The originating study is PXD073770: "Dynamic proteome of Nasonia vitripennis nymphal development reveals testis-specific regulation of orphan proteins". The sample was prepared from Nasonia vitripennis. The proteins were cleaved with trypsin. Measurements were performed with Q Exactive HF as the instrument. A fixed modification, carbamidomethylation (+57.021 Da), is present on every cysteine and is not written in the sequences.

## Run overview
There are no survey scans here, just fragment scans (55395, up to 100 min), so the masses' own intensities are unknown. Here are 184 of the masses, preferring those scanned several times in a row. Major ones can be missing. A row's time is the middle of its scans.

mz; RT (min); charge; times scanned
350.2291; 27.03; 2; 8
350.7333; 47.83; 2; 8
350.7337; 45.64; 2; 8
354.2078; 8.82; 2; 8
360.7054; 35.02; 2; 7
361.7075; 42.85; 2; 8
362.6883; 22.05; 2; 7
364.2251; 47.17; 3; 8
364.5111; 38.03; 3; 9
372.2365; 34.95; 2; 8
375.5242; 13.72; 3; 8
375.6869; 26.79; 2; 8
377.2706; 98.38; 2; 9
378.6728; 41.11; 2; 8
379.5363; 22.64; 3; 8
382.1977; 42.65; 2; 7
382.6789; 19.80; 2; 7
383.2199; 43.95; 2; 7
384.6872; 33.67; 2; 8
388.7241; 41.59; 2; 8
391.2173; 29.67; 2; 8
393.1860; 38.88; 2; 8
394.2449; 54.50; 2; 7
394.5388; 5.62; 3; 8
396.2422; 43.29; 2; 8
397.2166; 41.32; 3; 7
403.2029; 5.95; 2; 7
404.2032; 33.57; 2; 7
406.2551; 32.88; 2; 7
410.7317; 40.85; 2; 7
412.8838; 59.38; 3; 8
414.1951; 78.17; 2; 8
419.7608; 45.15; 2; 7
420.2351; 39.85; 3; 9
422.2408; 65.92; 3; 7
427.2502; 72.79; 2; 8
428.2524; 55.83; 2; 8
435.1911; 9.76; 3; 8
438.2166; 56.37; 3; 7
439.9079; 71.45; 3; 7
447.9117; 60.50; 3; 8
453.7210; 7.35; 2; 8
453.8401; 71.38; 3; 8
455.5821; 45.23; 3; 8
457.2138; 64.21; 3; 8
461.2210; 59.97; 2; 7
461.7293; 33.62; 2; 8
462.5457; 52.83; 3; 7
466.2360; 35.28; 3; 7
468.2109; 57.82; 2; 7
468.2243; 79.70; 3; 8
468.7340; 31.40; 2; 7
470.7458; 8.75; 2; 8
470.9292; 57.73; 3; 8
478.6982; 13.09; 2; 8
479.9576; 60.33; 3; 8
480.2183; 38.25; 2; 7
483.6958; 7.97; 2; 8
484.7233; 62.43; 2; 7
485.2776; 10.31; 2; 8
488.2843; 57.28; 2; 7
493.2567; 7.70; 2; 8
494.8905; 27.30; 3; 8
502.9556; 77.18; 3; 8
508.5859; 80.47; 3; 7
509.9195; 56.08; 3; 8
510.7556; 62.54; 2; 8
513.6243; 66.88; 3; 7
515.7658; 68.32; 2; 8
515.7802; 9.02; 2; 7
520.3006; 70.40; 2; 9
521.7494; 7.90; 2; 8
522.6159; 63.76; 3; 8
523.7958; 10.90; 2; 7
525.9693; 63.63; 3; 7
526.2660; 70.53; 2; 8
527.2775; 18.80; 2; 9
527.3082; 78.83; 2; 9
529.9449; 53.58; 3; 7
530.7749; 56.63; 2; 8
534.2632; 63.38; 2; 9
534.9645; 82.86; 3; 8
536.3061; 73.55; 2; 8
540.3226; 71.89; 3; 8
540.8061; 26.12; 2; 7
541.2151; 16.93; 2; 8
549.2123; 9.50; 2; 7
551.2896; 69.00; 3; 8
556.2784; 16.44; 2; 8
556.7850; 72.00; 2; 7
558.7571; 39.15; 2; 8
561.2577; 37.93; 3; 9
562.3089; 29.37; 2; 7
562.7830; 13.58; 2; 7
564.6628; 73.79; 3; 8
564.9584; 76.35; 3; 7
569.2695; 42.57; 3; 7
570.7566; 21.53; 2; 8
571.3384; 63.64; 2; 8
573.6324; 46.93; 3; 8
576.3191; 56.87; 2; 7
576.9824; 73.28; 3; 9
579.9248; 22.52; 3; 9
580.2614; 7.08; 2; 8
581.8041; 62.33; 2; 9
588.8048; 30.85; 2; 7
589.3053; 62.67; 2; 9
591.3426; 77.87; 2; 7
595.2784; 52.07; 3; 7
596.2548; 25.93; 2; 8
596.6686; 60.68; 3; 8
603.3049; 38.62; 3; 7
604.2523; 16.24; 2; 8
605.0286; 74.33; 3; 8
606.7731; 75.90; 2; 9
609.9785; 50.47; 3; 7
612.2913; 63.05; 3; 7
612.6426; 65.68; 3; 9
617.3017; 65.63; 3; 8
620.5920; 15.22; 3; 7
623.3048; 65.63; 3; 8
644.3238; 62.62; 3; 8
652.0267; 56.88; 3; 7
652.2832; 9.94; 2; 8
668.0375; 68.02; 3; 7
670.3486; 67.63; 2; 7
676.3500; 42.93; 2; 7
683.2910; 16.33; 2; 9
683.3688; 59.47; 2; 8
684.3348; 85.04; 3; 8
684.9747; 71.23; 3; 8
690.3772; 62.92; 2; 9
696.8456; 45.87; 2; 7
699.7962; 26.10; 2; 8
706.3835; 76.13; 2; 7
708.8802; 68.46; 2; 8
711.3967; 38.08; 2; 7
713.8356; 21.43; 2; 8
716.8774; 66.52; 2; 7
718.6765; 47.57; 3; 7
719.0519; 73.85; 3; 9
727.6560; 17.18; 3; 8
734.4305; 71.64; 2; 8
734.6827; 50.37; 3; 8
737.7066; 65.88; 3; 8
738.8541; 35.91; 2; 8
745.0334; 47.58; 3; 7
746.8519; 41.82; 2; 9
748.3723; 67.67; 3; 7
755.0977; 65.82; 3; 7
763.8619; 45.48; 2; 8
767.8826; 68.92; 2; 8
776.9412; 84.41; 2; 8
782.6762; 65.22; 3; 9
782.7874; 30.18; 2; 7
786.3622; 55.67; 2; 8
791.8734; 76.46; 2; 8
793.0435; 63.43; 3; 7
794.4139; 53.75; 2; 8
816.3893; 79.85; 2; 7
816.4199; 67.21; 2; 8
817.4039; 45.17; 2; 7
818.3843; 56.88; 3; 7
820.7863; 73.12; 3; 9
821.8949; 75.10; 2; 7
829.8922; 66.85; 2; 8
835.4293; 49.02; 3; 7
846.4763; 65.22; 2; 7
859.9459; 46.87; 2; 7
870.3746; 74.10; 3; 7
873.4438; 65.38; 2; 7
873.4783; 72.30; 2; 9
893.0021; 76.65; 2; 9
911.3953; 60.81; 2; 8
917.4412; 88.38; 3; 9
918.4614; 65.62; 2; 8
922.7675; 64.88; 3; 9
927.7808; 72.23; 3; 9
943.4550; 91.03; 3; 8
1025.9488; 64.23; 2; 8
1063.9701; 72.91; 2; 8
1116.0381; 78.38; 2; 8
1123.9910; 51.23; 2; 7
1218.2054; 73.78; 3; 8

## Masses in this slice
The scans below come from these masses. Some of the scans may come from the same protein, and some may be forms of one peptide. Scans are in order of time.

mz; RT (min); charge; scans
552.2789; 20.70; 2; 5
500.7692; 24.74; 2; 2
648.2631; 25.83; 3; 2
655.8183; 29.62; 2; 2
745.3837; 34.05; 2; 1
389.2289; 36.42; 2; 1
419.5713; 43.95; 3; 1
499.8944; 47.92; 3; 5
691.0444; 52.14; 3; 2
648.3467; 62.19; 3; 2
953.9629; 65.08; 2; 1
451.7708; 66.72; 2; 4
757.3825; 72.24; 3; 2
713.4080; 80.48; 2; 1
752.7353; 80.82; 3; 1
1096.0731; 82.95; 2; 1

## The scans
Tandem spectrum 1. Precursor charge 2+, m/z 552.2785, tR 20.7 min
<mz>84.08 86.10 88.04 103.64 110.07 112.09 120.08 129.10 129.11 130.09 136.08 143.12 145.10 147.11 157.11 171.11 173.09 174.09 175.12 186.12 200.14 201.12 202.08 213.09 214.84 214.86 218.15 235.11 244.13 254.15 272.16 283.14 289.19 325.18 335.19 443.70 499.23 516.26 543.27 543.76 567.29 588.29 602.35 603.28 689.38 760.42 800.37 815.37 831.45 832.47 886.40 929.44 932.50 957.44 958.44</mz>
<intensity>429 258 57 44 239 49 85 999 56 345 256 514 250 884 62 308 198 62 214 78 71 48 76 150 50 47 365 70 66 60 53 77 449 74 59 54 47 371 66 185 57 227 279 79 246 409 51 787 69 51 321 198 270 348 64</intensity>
Likeliest peptide: RFPDSPDAAK [0.99]
Protein: pseudouridine 5'-phosphatase (100113625, A0A7M7GDA1)
Assigned peaks:
| m/z | ion |
|---|---|
| 84.08 | immonium K-NH3 |
| 88.04 | immonium D |
| 112.09 | immonium R-NH3 |
| 120.08 | immonium F |
| 129.10 | y1-H2O |
| 129.11 | a1 |
| 130.09 | y1-NH3 |
| 147.11 | y1 |
| 200.14 | y2-H2O |
| 201.12 | y2-NH3 |
| 213.09 | PD internal |
| 218.15 | y2 |
| 272.16 | y3-NH3 |
| 289.19 | y3 |
| 443.70 | b8++ |
| 499.23 | b4-NH3 |
| 516.26 | b4 |
| 543.27 | parent-H2O++ |
| 543.76 | parent-NH3++ |
| 588.29 | y6 |
| 603.28 | b5 |
| 800.37 | y8 |
| 815.37 | b7 |
| 886.40 | b8 |
| 929.44 | y9-H2O |
| 957.44 | b9 |

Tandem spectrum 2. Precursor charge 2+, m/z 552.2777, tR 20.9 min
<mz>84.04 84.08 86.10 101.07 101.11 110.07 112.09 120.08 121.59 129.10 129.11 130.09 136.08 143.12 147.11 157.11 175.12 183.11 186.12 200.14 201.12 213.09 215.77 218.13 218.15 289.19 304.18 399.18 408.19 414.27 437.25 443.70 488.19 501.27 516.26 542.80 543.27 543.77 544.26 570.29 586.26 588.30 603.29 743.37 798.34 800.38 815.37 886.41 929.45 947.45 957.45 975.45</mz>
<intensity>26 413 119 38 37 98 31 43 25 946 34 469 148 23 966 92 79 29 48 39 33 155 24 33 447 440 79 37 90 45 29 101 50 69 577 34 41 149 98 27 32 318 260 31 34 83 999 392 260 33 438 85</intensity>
The same precursor as scan 1 and at about the same time. The peaks in common include scan 1's b8, b8++, b9, y1, y2, y3, y6 and y8.
Likeliest peptide: RFPDSPDAAK [0.99]
Protein: pseudouridine 5'-phosphatase (100113625, A0A7M7GDA1)
Assigned peaks:
| m/z | ion |
|---|---|
| 84.08 | immonium K-NH3 |
| 101.11 | immonium K |
| 112.09 | immonium R-NH3 |
| 120.08 | immonium F |
| 129.10 | y1-H2O |
| 129.11 | a1 |
| 130.09 | y1-NH3 |
| 147.11 | y1 |
| 200.14 | y2-H2O |
| 201.12 | y2-NH3 |
| 213.09 | PD internal |
| 218.15 | y2 |
| 289.19 | y3 |
| 304.18 | b2 |
| 399.18 | b7-H2O++ |
| 408.19 | b7++ |
| 443.70 | b8++ |
| 501.27 | y5 |
| 516.26 | b4 |
| 543.27 | parent-H2O++ |
| 543.77 | parent-NH3++ |
| 570.29 | y6-H2O |
| 586.26 | b5-NH3 |
| 588.30 | y6 |
| 603.29 | b5 |
| 798.34 | b7-NH3 |
| 800.38 | y8 |
| 815.37 | b7 |
| 886.41 | b8 |
| 929.45 | y9-H2O |
| 947.45 | y9 |
| 957.45 | b9 |

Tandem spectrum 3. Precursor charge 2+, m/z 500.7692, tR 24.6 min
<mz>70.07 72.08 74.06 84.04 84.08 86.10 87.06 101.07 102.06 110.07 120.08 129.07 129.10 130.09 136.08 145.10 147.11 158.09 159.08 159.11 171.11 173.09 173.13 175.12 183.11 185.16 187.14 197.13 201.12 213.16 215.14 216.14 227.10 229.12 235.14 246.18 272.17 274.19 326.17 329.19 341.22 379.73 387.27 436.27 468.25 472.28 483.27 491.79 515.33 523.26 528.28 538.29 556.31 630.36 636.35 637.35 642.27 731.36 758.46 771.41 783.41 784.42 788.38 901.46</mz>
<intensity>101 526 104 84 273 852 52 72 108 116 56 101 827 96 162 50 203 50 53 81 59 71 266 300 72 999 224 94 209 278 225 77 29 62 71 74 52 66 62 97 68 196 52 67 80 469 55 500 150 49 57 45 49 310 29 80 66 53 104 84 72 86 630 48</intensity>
Likeliest peptide: VLGGSDPEVK [0.99]
Protein: pseudouridine 5'-phosphatase (100113625, A0A7M7GDA1)
Assigned peaks:
| m/z | ion |
|---|---|
| 70.07 | immonium P |
| 72.08 | immonium V |
| 84.04 | immonium E-H2O |
| 84.08 | immonium K-NH3 |
| 86.10 | immonium L/I |
| 102.06 | immonium E |
| 129.10 | y1-H2O |
| 130.09 | y1-NH3 |
| 147.11 | y1 |
| 171.11 | LG internal |
| 185.16 | a2 |
| 201.12 | EV-CO internal |
| 213.16 | b2 |
| 227.10 | PE internal |
| 229.12 | EV internal |
| 246.18 | y2 |
| 326.17 | PEV internal |
| 472.28 | y4 |
| 731.36 | y7 |
| 788.38 | y8 |
| 901.46 | y9 |

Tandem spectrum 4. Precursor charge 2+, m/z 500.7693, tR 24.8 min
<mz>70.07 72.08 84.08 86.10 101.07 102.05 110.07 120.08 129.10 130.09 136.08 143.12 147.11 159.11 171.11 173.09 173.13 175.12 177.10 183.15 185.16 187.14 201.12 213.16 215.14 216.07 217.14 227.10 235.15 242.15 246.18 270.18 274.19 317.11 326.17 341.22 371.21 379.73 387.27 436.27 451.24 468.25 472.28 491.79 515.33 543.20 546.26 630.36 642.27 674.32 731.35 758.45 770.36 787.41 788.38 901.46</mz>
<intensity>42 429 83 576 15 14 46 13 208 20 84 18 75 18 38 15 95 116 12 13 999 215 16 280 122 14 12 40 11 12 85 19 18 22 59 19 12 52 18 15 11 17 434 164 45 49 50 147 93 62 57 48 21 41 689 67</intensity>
The same precursor as scan 3 and at about the same time. Recurring here: that scan's b2, y1, y2, y4, y7, y8 and y9.
Likeliest peptide: VLGGSDPEVK [0.99]
Protein: pseudouridine 5'-phosphatase (100113625, A0A7M7GDA1)
Assigned peaks:
| m/z | ion |
|---|---|
| 70.07 | immonium P |
| 72.08 | immonium V |
| 84.08 | immonium K-NH3 |
| 86.10 | immonium L/I |
| 102.05 | immonium E |
| 129.10 | y1-H2O |
| 130.09 | y1-NH3 |
| 143.12 | LG-CO internal |
| 147.11 | y1 |
| 171.11 | LG internal |
| 185.16 | a2 |
| 213.16 | b2 |
| 227.10 | PE internal |
| 246.18 | y2 |
| 270.18 | b3 |
| 317.11 | GGSD internal |
| 326.17 | PEV internal |
| 451.24 | y9++ |
| 472.28 | y4 |
| 674.32 | y6 |
| 731.35 | y7 |
| 770.36 | y8-H2O |
| 788.38 | y8 |
| 901.46 | y9 |

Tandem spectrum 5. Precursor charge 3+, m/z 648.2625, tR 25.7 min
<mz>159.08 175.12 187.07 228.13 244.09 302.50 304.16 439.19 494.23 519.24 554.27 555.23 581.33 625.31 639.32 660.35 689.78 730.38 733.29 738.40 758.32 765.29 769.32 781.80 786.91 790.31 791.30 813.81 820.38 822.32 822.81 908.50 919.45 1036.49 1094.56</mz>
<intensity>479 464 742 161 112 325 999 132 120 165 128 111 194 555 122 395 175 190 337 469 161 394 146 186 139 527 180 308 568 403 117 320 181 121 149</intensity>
Likeliest peptide: DALNSAM[+15.9949]DEEM[+15.9949]ERDER [0.90]
Protein: Pyruvate dehydrogenase E1 component subunit beta (A0A7M7G6J2)
Assigned peaks:
| m/z | ion |
|---|---|
| 159.08 | a2 |
| 175.12 | y1 |
| 187.07 | b2 |
| 304.16 | y2 |
| 555.23 | y8++ |
| 733.29 | y12-CH4SO++ |
| 765.29 | y12++ |
| 813.81 | y13-NH3++ |
| 822.32 | y13++ |
Likely co-fragmented peptide: EAGEGLIAAGNHR (2+), giving y6 625.31, y7 738.40, y9 908.50, y11 1094.56

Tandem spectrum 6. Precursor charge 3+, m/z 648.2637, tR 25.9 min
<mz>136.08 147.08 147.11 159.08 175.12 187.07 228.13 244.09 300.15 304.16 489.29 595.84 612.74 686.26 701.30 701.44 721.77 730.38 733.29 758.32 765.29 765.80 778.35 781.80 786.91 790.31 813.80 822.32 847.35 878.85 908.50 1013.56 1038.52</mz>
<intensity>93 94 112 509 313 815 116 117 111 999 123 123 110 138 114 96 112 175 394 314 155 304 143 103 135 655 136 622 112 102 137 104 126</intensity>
Same precursor as scan 5 and at about the same time. Recurring here: that scan's b2, y1, y2, y12++ and y13++.
Likeliest peptide: DALNSAM[+15.9949]DEEM[+15.9949]ERDER [0.99]
Protein: Pyruvate dehydrogenase E1 component subunit beta (A0A7M7G6J2)
Assigned peaks:
| m/z | ion |
|---|---|
| 159.08 | a2 |
| 175.12 | y1 |
| 187.07 | b2 |
| 228.13 | LN internal |
| 300.15 | b3 |
| 304.16 | y2 |
| 612.74 | y9++ |
| 686.26 | y10++ |
| 733.29 | y12-CH4SO++ |
| 765.29 | y12++ |
| 790.31 | y13-CH4SO++ |
| 813.80 | y13-NH3++ |
| 822.32 | y13++ |
| 878.85 | y14++ |

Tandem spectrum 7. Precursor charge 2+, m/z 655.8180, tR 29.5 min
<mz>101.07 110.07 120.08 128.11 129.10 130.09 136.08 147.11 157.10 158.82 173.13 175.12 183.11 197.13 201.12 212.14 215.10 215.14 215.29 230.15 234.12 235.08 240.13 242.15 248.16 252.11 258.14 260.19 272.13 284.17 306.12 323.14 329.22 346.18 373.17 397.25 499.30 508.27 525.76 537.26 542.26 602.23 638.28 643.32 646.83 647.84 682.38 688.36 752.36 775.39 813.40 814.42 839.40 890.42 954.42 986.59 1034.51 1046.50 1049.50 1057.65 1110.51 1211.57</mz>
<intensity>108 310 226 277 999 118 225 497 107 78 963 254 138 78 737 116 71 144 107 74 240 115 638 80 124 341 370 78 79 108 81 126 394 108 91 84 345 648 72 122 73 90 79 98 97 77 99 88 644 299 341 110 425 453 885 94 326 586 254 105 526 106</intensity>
Likeliest peptide: VTGVDSPM[+15.9949]PYTK [0.99]
Protein: Pyruvate dehydrogenase E1 component subunit beta (A0A7M7G6J2)
Assigned peaks:
| m/z | ion |
|---|---|
| 129.10 | y1-H2O |
| 130.09 | y1-NH3 |
| 136.08 | immonium Y |
| 147.11 | y1 |
| 157.10 | GV internal |
| 173.13 | a2 |
| 183.11 | b2-H2O |
| 201.12 | b2 |
| 215.10 | VD internal |
| 230.15 | a3 |
| 240.13 | b3-H2O |
| 248.16 | y2 |
| 258.14 | b3 |
| 373.17 | TGVD internal |
| 508.27 | y4 |
| 638.28 | y5-NH3 |
| 752.36 | y6 |
| 775.39 | y7-CH4SO |
| 839.40 | y7 |
| 890.42 | y8-CH4SO |
| 954.42 | y8 |
| 1110.51 | y10 |
| 1211.57 | y11 |

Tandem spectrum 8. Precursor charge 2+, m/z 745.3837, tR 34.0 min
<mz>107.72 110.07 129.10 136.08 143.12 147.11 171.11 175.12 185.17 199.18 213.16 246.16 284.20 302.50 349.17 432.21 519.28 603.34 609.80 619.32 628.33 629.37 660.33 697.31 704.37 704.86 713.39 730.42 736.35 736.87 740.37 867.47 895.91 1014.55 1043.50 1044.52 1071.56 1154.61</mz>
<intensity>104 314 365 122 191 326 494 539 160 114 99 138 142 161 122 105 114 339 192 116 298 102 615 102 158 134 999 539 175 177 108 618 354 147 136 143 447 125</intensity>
Likeliest peptide: AVTM[+15.9949]GFHTNQLVR [0.99]
Protein: pseudouridine 5'-phosphatase (100113625, A0A7M7GDA1)
Assigned peaks:
| m/z | ion |
|---|---|
| 110.07 | immonium H |
| 143.12 | a2 |
| 171.11 | b2 |
| 175.12 | y1 |
| 185.17 | LV-CO internal |
| 213.16 | LV internal |
| 609.80 | y10++ |
| 628.33 | y11-CH4SO++ |
| 629.37 | y5 |
| 660.33 | y11++ |
| 713.39 | y6-NH3 |
| 730.42 | y6 |
| 736.87 | parent-NH3++ |
| 867.47 | y7 |
| 1014.55 | y8 |
| 1071.56 | y9 |
| 1154.61 | y10-CH4SO |

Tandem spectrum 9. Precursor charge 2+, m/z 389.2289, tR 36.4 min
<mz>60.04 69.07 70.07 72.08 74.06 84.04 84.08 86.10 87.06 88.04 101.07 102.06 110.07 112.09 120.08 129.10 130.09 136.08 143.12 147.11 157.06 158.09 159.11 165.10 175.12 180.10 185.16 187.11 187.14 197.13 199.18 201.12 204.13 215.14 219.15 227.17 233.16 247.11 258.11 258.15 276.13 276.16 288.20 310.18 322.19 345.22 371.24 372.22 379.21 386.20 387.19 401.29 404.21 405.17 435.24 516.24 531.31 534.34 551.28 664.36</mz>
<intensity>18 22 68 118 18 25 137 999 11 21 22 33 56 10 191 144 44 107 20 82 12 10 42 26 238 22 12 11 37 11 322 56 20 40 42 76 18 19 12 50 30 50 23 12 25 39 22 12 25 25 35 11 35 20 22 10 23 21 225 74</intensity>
Likeliest peptide: ILSPYGK [0.25]
Protein: pseudouridine 5'-phosphatase (100113625, A0A7M7GDA1), if the peptide is right
Assigned peaks:
| m/z | ion |
|---|---|
| 60.04 | immonium S |
| 70.07 | immonium P |
| 84.08 | immonium K-NH3 |
| 86.10 | immonium L/I |
| 129.10 | y1-H2O |
| 130.09 | y1-NH3 |
| 136.08 | immonium Y |
| 147.11 | y1 |
| 187.11 | y2-NH3 |
| 199.18 | a2 |
| 201.12 | LS internal |
| 204.13 | y2 |
| 227.17 | b2 |
| 405.17 | SPYG internal |
| 551.28 | y5 |
| 664.36 | y6 |

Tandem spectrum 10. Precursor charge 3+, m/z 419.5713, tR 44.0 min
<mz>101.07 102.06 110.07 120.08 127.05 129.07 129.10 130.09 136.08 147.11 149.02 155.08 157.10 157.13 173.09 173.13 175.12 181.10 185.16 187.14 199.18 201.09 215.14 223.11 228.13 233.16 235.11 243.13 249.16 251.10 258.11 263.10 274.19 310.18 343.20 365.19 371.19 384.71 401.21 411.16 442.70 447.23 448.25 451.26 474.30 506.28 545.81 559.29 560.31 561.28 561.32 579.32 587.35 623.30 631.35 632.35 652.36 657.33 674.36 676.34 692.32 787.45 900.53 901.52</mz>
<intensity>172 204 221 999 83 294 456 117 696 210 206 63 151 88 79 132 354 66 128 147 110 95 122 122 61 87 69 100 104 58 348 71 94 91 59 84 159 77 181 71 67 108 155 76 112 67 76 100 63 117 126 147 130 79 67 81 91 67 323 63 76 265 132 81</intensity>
Likeliest peptide: VGAELIINHYK [0.99]
Protein: a variant or close relative of pseudouridine 5'-phosphatase (100113625, A0A7M7GDA1)
Assigned peaks:
| m/z | ion |
|---|---|
| 102.06 | immonium E |
| 110.07 | immonium H |
| 129.10 | a2 |
| 130.09 | y1-NH3 |
| 136.08 | immonium Y |
| 147.11 | y1 |
| 157.10 | b2 |
| 228.13 | b3 |
| 258.11 | GAE internal |
| 310.18 | y2 |
| 365.19 | INH internal |
| 371.19 | GAEL internal |
| 447.23 | y3 |
| 506.28 | y8-H2O++ |
| 561.28 | y4 |
| 579.32 | y10++ |
| 657.33 | y5-NH3 |
| 674.36 | y5 |
| 787.45 | y6 |
| 900.53 | y7 |

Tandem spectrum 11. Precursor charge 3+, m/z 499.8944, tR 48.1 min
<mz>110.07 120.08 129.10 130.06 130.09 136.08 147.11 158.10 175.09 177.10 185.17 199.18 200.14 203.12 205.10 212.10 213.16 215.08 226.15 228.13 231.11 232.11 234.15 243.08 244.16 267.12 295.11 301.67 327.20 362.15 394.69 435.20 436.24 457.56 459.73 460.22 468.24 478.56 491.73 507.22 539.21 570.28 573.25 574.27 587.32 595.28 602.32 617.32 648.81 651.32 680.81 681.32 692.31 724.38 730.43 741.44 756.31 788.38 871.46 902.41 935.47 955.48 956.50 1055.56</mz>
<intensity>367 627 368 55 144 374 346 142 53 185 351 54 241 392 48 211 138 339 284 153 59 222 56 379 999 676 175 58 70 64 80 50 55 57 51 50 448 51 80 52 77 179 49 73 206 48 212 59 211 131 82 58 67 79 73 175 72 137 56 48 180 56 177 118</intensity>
Likeliest peptide: unassigned

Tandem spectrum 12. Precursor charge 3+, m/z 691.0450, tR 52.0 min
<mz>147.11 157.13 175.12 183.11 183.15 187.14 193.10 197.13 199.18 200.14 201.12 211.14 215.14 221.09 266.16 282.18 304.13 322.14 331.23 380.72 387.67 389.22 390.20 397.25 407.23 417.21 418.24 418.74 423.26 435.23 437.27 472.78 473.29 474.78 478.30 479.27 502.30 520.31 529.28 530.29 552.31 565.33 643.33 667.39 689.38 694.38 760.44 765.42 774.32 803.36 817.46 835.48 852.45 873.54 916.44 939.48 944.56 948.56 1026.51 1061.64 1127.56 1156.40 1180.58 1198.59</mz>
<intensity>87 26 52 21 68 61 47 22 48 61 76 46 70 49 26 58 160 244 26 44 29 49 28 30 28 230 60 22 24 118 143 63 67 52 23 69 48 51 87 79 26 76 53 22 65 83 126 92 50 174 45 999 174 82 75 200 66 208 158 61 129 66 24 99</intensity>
Likeliest peptide: KHNVPIALATSSSAESFALK [0.99]
Protein: pseudouridine 5'-phosphatase (100113625, A0A7M7GDA1)
Assigned peaks:
| m/z | ion |
|---|---|
| 147.11 | y1 |
| 266.16 | b2 |
| 282.18 | PIA internal |
| 331.23 | y3 |
| 380.72 | b7++ |
| 437.27 | b8++ |
| 472.78 | b9++ |
| 473.29 | b9++ isotope |
| 478.30 | y4 |
| 479.27 | b4 |
| 565.33 | y5 |
| 689.38 | b14++ |
| 694.38 | y6 |
| 760.44 | b7 |
| 765.42 | y7 |
| 852.45 | y8 |
| 873.54 | b8 |
| 939.48 | y9 |
| 944.56 | b9 |
| 1026.51 | y10 |
| 1127.56 | y11 |
| 1180.58 | y12-H2O |
| 1198.59 | y12 |

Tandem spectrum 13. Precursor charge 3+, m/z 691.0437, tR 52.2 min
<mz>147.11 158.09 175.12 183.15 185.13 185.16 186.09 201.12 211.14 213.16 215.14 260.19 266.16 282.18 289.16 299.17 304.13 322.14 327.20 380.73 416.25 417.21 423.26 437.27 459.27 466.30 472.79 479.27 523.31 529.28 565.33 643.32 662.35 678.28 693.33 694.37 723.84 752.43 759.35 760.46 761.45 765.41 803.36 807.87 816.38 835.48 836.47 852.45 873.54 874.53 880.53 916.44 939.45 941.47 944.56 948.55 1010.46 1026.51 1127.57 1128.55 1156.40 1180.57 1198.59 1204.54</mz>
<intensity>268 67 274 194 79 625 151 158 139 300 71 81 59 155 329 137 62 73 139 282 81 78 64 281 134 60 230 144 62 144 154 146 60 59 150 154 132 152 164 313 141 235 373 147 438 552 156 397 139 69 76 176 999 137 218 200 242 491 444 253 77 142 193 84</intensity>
The same precursor as scan 12 and at about the same time. Shared peaks include that scan's y1, y5, y6, y7, y8, y10, y11 and y12.
Likeliest peptide: KHNVPIALATSSSAESFALK [0.99]
Protein: pseudouridine 5'-phosphatase (100113625, A0A7M7GDA1)
Assigned peaks:
| m/z | ion |
|---|---|
| 147.11 | y1 |
| 260.19 | y2 |
| 266.16 | b2 |
| 282.18 | PIA internal |
| 380.73 | b7++ |
| 437.27 | b8++ |
| 466.30 | PIALA internal |
| 472.79 | b9++ |
| 479.27 | b4 |
| 523.31 | b10++ |
| 565.33 | y5 |
| 694.37 | y6 |
| 760.46 | b7 |
| 765.41 | y7 |
| 852.45 | y8 |
| 873.54 | b8 |
| 944.56 | b9 |
| 1026.51 | y10 |
| 1127.57 | y11 |
| 1180.57 | y12-H2O |
| 1198.59 | y12 |

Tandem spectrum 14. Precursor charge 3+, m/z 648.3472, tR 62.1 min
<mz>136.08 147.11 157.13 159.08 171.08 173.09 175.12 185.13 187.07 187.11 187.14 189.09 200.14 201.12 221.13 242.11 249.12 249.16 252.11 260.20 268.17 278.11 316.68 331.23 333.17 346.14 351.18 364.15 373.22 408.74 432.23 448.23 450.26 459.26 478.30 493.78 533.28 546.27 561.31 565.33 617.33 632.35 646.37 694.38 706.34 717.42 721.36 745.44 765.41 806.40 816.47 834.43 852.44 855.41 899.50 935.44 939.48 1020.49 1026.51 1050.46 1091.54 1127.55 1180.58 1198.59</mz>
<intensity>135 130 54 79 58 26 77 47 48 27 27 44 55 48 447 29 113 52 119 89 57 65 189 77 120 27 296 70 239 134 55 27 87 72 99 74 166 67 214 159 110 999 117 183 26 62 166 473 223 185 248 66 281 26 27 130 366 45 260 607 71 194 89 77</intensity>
Against scan 13, this peptide measures about 128.09 Da lighter. Recurring here: scan 13's y2, y5, y6, y7, y8, y10, y11 and y12. Shifted by that mass, divided by the ion's charge: that scan's b4 to 351.18 (b3 here), b7++ to 316.68 (b6++ here), b8 to 745.44 (b7 here), b8++ to 373.22 (b7++ here), b9 to 816.47 (b8 here).
Likeliest peptide: HNVPIALATSSSAESFALK [0.99]
Protein: pseudouridine 5'-phosphatase (100113625, A0A7M7GDA1)
Assigned peaks:
| m/z | ion |
|---|---|
| 147.11 | y1 |
| 157.13 | IA-CO internal |
| 159.08 | SA internal |
| 171.08 | TS-H2O internal |
| 173.09 | AT internal |
| 185.13 | IA internal |
| 189.09 | TS internal |
| 252.11 | b2 |
| 260.20 | y2 |
| 316.68 | b6++ |
| 331.23 | y3 |
| 333.17 | b3-H2O |
| 346.14 | ESF-H2O internal |
| 351.18 | b3 |
| 364.15 | ESF internal |
| 373.22 | b7++ |
| 408.74 | b8++ |
| 448.23 | b4 |
| 450.26 | b9-H2O++ |
| 459.26 | b9++ |
| 478.30 | y4 |
| 493.78 | b10-H2O++ |
| 561.31 | b5 |
| 565.33 | y5 |
| 632.35 | b6 |
| 694.38 | y6 |
| 745.44 | b7 |
| 765.41 | y7 |
| 816.47 | b8 |
| 834.43 | y8-H2O |
| 852.44 | y8 |
| 899.50 | b9-H2O |
| 939.48 | y9 |
| 1026.51 | y10 |
| 1127.55 | y11 |
| 1180.58 | y12-H2O |
| 1198.59 | y12 |

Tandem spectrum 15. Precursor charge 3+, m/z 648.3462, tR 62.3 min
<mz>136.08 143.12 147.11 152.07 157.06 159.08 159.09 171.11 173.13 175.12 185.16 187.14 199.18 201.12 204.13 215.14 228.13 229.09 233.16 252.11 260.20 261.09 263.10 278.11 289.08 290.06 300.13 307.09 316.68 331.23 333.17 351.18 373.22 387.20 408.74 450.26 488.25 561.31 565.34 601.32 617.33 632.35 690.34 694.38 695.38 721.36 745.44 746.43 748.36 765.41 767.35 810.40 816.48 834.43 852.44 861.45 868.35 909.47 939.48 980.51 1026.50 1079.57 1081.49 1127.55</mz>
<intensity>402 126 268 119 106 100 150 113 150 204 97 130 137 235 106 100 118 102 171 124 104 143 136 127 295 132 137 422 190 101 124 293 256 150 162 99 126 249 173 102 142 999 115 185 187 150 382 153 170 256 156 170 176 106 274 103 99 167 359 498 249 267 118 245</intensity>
Same precursor as scan 14 and at about the same time. The peaks in common include that scan's y3, y5, y6, y7, y8, y9, y10 and y11.
Likeliest peptide: HNVPIALATSSSAESFALK [0.99]
Protein: pseudouridine 5'-phosphatase (100113625, A0A7M7GDA1)
Assigned peaks:
| m/z | ion |
|---|---|
| 147.11 | y1 |
| 159.08 | SA internal |
| 252.11 | b2 |
| 260.20 | y2 |
| 316.68 | b6++ |
| 331.23 | y3 |
| 333.17 | b3-H2O |
| 351.18 | b3 |
| 373.22 | b7++ |
| 408.74 | b8++ |
| 450.26 | b9-H2O++ |
| 561.31 | b5 |
| 565.34 | y5 |
| 632.35 | b6 |
| 694.38 | y6 |
| 745.44 | b7 |
| 765.41 | y7 |
| 816.48 | b8 |
| 834.43 | y8-H2O |
| 852.44 | y8 |
| 939.48 | y9 |
| 1026.50 | y10 |
| 1127.55 | y11 |

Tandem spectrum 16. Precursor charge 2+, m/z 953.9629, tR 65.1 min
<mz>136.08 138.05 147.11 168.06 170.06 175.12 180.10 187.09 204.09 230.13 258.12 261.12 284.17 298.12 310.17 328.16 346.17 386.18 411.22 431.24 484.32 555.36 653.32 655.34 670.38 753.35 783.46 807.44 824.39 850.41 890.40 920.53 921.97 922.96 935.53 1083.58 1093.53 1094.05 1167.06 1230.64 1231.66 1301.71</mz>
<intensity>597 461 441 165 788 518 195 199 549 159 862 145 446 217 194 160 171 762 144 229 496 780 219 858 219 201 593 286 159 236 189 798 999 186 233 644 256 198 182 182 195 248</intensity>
Likeliest peptide: IM[+15.9949]ESEAFYHLDAPVIR [0.90]
Protein: Pyruvate dehydrogenase E1 component subunit beta (A0A7M7G6J2)
Assigned peaks:
| m/z | ion |
|---|---|
| 136.08 | immonium Y |
| 175.12 | y1 |
| 261.12 | b2 |
| 484.32 | y4 |
| 555.36 | y5 |
| 670.38 | y6 |
| 783.46 | y7 |
| 920.53 | y8 |
| 921.97 | parent-CH4SO++ |
| 1083.58 | y9 |
| 1230.64 | y10 |
| 1301.71 | y11 |

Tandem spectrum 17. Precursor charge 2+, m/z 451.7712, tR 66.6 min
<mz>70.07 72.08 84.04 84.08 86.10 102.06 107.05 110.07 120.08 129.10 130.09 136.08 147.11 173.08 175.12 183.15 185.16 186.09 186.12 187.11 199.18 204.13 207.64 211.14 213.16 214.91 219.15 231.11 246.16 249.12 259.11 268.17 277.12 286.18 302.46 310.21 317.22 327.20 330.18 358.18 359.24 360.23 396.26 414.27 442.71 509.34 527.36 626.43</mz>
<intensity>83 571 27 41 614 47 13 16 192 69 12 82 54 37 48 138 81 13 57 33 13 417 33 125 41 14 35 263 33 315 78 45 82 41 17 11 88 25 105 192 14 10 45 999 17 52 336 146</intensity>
Likeliest peptide: EFVLPIGK [0.99]
Protein: Pyruvate dehydrogenase E1 component subunit beta (A0A7M7G6J2)
Assigned peaks:
| m/z | ion |
|---|---|
| 70.07 | immonium P |
| 72.08 | immonium V |
| 84.04 | immonium E-H2O |
| 84.08 | immonium K-NH3 |
| 86.10 | immonium L/I |
| 102.06 | a1 |
| 120.08 | immonium F |
| 129.10 | y1-H2O |
| 130.09 | y1-NH3 |
| 147.11 | y1 |
| 183.15 | LP-CO internal |
| 185.16 | VL-CO internal |
| 186.12 | y2-H2O |
| 187.11 | y2-NH3 |
| 204.13 | y2 |
| 207.64 | y4++ |
| 211.14 | LP internal |
| 213.16 | VL internal |
| 249.12 | a2 |
| 259.11 | b2-H2O |
| 268.17 | PIG internal |
| 277.12 | b2 |
| 310.21 | VLP internal |
| 317.22 | y3 |
| 358.18 | b3-H2O |
| 360.23 | FVL internal |
| 396.26 | y4-H2O |
| 414.27 | y4 |
| 527.36 | y5 |
| 626.43 | y6 |

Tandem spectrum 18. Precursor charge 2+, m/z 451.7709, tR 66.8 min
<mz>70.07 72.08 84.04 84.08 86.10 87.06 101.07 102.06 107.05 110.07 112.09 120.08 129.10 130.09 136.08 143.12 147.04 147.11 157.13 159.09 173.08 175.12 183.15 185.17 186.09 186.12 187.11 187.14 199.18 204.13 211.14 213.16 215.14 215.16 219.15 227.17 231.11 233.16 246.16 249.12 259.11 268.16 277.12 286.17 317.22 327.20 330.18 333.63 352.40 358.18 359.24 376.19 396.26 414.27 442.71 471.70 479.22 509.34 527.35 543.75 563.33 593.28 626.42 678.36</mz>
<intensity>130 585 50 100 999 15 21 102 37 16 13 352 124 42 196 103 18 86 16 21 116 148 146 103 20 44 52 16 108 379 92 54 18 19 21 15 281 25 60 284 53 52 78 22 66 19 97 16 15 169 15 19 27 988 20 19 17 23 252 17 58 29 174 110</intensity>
Same precursor as scan 17 and at about the same time. Shared peaks include that scan's b2, y1, y2, y3, y4, y5 and y6.
Likeliest peptide: EFVLPIGK [0.99]
Protein: Pyruvate dehydrogenase E1 component subunit beta (A0A7M7G6J2)
Assigned peaks:
| m/z | ion |
|---|---|
| 70.07 | immonium P |
| 72.08 | immonium V |
| 84.04 | immonium E-H2O |
| 84.08 | immonium K-NH3 |
| 86.10 | immonium L/I |
| 102.06 | a1 |
| 120.08 | immonium F |
| 129.10 | y1-H2O |
| 130.09 | y1-NH3 |
| 147.11 | y1 |
| 183.15 | LP-CO internal |
| 185.17 | VL-CO internal |
| 186.12 | y2-H2O |
| 187.11 | y2-NH3 |
| 204.13 | y2 |
| 211.14 | LP internal |
| 213.16 | VL internal |
| 249.12 | a2 |
| 259.11 | b2-H2O |
| 268.16 | PIG internal |
| 277.12 | b2 |
| 317.22 | y3 |
| 358.18 | b3-H2O |
| 376.19 | b3 |
| 396.26 | y4-H2O |
| 414.27 | y4 |
| 527.35 | y5 |
| 626.42 | y6 |

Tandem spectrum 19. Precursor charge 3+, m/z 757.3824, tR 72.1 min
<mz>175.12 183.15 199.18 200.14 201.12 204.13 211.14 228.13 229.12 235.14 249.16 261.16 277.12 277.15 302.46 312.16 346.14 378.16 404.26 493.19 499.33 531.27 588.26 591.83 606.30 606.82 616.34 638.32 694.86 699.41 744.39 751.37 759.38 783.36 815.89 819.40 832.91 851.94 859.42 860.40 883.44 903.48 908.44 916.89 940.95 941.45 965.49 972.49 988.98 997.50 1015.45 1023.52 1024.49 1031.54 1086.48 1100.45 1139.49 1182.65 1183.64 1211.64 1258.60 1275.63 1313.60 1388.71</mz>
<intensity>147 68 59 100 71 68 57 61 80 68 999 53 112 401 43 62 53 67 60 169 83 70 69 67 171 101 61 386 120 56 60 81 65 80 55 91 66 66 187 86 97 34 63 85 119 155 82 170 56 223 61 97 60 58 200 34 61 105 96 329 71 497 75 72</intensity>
Likeliest peptide: YIIDTFELPM[+15.9949]QQEELTKR [0.99]
Protein: pseudouridine 5'-phosphatase (100113625, A0A7M7GDA1)
Assigned peaks:
| m/z | ion |
|---|---|
| 175.12 | y1 |
| 183.15 | LP-CO internal |
| 201.12 | ID-CO internal |
| 211.14 | LP internal |
| 229.12 | ID internal |
| 249.16 | a2 |
| 277.12 | FE internal |
| 277.15 | b2 |
| 378.16 | TFE internal |
| 404.26 | y3 |
| 493.19 | DTFE internal |
| 499.33 | y4-H2O |
| 606.30 | b5 |
| 638.32 | y10++ |
| 694.86 | y11++ |
| 751.37 | parent-H2O+++ |
| 759.38 | y12++ |
| 832.91 | y13++ |
| 883.44 | y14++ |
| 903.48 | y7 |
| 940.95 | y15++ |
| 941.45 | y15++ isotope |
| 965.49 | y16-CH4SO++ |
| 988.98 | y16-NH3++ |
| 997.50 | y16++ |
| 1031.54 | y8 |
| 1211.64 | y10-CH4SO |
| 1258.60 | y10-NH3 |
| 1275.63 | y10 |
| 1388.71 | y11 |

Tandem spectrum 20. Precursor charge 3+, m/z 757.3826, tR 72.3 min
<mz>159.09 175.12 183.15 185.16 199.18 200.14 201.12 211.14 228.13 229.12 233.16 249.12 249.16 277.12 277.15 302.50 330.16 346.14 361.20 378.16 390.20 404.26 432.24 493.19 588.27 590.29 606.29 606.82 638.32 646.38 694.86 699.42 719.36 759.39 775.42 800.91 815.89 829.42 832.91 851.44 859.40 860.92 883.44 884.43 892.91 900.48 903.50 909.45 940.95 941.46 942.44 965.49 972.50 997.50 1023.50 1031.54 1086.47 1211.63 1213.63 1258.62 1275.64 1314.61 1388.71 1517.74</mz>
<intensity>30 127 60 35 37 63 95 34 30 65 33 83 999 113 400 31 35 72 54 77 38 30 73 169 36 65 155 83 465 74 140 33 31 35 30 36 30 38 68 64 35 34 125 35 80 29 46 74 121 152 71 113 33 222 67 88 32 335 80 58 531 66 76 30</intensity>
The same precursor as scan 19 and at about the same time. Shared peaks include that scan's y10++, y11, y11++, y12++, y13++, y14++, y15++ and y16++.
Likeliest peptide: YIIDTFELPM[+15.9949]QQEELTKR [0.99]
Protein: pseudouridine 5'-phosphatase (100113625, A0A7M7GDA1)
Assigned peaks:
| m/z | ion |
|---|---|
| 175.12 | y1 |
| 183.15 | LP-CO internal |
| 201.12 | ID-CO internal |
| 211.14 | LP internal |
| 229.12 | ID internal |
| 249.12 | TF internal |
| 249.16 | a2 |
| 277.12 | FE internal |
| 277.15 | b2 |
| 330.16 | IDT internal |
| 378.16 | TFE internal |
| 404.26 | y3 |
| 493.19 | DTFE internal |
| 638.32 | y10++ |
| 646.38 | y5 |
| 694.86 | y11++ |
| 759.39 | y12++ |
| 775.42 | y6 |
| 800.91 | y13-CH4SO++ |
| 832.91 | y13++ |
| 851.44 | y14-CH4SO++ |
| 883.44 | y14++ |
| 903.50 | y7 |
| 940.95 | y15++ |
| 941.46 | y15++ isotope |
| 965.49 | y16-CH4SO++ |
| 997.50 | y16++ |
| 1031.54 | y8 |
| 1211.63 | y10-CH4SO |
| 1258.62 | y10-NH3 |
| 1275.64 | y10 |
| 1388.71 | y11 |
| 1517.74 | y12 |

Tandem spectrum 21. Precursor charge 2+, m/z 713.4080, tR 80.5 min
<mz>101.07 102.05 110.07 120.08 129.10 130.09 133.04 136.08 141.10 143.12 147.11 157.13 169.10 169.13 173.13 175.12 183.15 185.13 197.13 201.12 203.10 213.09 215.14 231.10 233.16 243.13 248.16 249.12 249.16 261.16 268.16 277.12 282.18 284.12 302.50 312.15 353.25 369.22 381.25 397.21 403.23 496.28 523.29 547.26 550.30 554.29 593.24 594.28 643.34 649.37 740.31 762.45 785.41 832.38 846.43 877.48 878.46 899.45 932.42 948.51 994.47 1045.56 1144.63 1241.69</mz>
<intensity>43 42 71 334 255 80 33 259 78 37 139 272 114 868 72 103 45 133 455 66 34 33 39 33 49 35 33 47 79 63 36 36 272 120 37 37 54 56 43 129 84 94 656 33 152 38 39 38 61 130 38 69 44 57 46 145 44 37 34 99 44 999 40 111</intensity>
Likeliest peptide: ALPVPADIVFAANK [0.99]
Protein: Pyruvate dehydrogenase E1 component subunit beta (A0A7M7G6J2)
Assigned peaks:
| m/z | ion |
|---|---|
| 120.08 | immonium F |
| 129.10 | y1-H2O |
| 130.09 | y1-NH3 |
| 141.10 | PA-CO internal |
| 147.11 | y1 |
| 157.13 | a2 |
| 169.10 | PA internal |
| 169.13 | PV-CO internal |
| 185.13 | b2 |
| 197.13 | PV internal |
| 261.16 | y2 |
| 268.16 | VPA internal |
| 282.18 | b3 |
| 284.12 | PAD internal |
| 353.25 | a4 |
| 381.25 | b4 |
| 397.21 | PADI internal |
| 403.23 | y4 |
| 496.28 | PADIV internal |
| 523.29 | y10++ |
| 550.30 | y5 |
| 649.37 | y6 |
| 762.45 | y7 |
| 877.48 | y8 |
| 948.51 | y9 |
| 1045.56 | y10 |
| 1144.63 | y11 |
| 1241.69 | y12 |

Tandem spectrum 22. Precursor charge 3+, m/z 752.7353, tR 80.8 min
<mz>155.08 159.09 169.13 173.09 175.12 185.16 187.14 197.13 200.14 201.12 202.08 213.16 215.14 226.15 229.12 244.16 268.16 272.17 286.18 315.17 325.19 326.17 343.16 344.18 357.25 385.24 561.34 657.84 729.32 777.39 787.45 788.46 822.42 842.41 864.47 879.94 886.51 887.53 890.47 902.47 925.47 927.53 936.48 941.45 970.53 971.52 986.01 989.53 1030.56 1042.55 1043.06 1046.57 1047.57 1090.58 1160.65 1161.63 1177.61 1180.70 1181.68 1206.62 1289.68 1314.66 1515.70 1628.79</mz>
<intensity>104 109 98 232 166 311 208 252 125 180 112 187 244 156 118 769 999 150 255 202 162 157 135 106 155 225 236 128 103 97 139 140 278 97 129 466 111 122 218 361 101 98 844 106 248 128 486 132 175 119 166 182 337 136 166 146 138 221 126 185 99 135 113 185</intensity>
Likeliest peptide: ATLVIDSLEHFKPEDFGLPK [0.99]
Protein: pseudouridine 5'-phosphatase (100113625, A0A7M7GDA1)
Assigned peaks:
| m/z | ion |
|---|---|
| 155.08 | b2-H2O |
| 173.09 | b2 |
| 185.16 | LV-CO internal |
| 187.14 | TL-CO internal |
| 197.13 | TL-H2O internal |
| 201.12 | SL internal |
| 213.16 | LV internal |
| 215.14 | TL internal |
| 226.15 | y2-H2O |
| 229.12 | ID internal |
| 244.16 | y2 |
| 268.16 | b3-H2O |
| 286.18 | b3 |
| 357.25 | y3 |
| 385.24 | b4 |
| 561.34 | y5 |
| 657.84 | y11++ |
| 822.42 | y14++ |
| 879.94 | y15++ |
| 902.47 | y8 |
| 936.48 | y16++ |
| 986.01 | y17++ |
| 1030.56 | y9 |
| 1042.55 | y18++ |
| 1043.06 | y18++ isotope |
| 1177.61 | y10 |

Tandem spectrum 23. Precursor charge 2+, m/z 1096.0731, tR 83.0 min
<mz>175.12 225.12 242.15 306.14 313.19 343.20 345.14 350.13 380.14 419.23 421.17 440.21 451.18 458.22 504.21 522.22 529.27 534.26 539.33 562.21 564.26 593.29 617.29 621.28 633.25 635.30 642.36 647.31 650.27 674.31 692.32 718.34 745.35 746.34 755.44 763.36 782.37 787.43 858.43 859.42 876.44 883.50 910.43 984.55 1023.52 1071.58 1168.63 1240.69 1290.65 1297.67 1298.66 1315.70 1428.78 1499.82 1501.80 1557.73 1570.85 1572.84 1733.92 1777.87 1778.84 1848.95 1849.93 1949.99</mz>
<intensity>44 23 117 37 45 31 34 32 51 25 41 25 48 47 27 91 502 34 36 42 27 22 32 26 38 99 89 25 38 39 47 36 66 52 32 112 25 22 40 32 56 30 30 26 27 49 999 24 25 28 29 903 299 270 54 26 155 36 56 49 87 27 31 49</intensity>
Likeliest peptide: LQTDYAAIFPSTQLLPGAER [0.99]
Protein: pseudouridine 5'-phosphatase (100113625, A0A7M7GDA1)
Assigned peaks:
| m/z | ion |
|---|---|
| 175.12 | y1 |
| 225.12 | b2-NH3 |
| 242.15 | b2 |
| 306.14 | YAA internal |
| 343.20 | b3 |
| 345.14 | QTD internal |
| 350.13 | DYA internal |
| 380.14 | TDY internal |
| 419.23 | YAAI internal |
| 421.17 | DYAA internal |
| 440.21 | b4-H2O |
| 451.18 | TDYA internal |
| 458.22 | b4 |
| 529.27 | y5 |
| 593.29 | a5 |
| 621.28 | b5 |
| 642.36 | y6 |
| 674.31 | b6-H2O |
| 692.32 | b6 |
| 745.35 | b7-H2O |
| 746.34 | b7-NH3 |
| 755.44 | y7 |
| 763.36 | b7 |
| 858.43 | b8-H2O |
| 859.42 | b8-NH3 |
| 876.44 | b8 |
| 883.50 | y8 |
| 984.55 | y9 |
| 1023.52 | b9 |
| 1071.58 | y10 |
| 1168.63 | y11 |
| 1298.66 | y12-NH3 |
| 1315.70 | y12 |
| 1428.78 | y13 |
| 1499.82 | y14 |
| 1570.85 | y15 |
| 1733.92 | y16 |
| 1848.95 | y17 |
| 1949.99 | y18 |

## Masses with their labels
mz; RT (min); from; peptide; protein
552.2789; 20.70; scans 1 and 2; RFPDSPDAAK; pseudouridine 5'-phosphatase (A0A7M7GDA1)
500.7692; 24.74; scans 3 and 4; VLGGSDPEVK; pseudouridine 5'-phosphatase (A0A7M7GDA1)
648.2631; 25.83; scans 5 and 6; DALNSAM[+15.9949]DEEM[+15.9949]ERDER; Pyruvate dehydrogenase E1 component subunit beta (A0A7M7G6J2)
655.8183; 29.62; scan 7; VTGVDSPM[+15.9949]PYTK; Pyruvate dehydrogenase E1 component subunit beta (A0A7M7G6J2)
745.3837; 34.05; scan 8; AVTM[+15.9949]GFHTNQLVR; pseudouridine 5'-phosphatase (A0A7M7GDA1)
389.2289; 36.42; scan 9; ILSPYGK (only a guess); pseudouridine 5'-phosphatase (A0A7M7GDA1), if the peptide is right
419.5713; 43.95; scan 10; VGAELIINHYK; a variant or close relative of pseudouridine 5'-phosphatase (A0A7M7GDA1)
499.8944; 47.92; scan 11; not assigned; -
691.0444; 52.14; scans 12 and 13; KHNVPIALATSSSAESFALK; pseudouridine 5'-phosphatase (A0A7M7GDA1)
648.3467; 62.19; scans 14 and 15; HNVPIALATSSSAESFALK; pseudouridine 5'-phosphatase (A0A7M7GDA1)
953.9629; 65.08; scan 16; IM[+15.9949]ESEAFYHLDAPVIR; Pyruvate dehydrogenase E1 component subunit beta (A0A7M7G6J2)
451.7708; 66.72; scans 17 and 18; EFVLPIGK; Pyruvate dehydrogenase E1 component subunit beta (A0A7M7G6J2)
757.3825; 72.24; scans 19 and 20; YIIDTFELPM[+15.9949]QQEELTKR; pseudouridine 5'-phosphatase (A0A7M7GDA1)
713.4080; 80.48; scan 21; ALPVPADIVFAANK; Pyruvate dehydrogenase E1 component subunit beta (A0A7M7G6J2)
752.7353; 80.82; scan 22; ATLVIDSLEHFKPEDFGLPK; pseudouridine 5'-phosphatase (A0A7M7GDA1)
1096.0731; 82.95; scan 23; LQTDYAAIFPSTQLLPGAER; pseudouridine 5'-phosphatase (A0A7M7GDA1)

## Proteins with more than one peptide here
- Scans 1, 2, 3, 4, 8, 10, 12, 13, 14, 15, 19, 20, 22 and 23: 9 peptides of pseudouridine 5'-phosphatase (100113625, A0A7M7GDA1) or of its close relatives. Scan 9 may belong here too.
- Scans 5, 6, 7, 16, 17, 18 and 21: 5 peptides of Pyruvate dehydrogenase E1 component subunit beta (A0A7M7G6J2). These scans cover residues 29-44, 212-219, 301-328 and 334-347 of its 353 residues.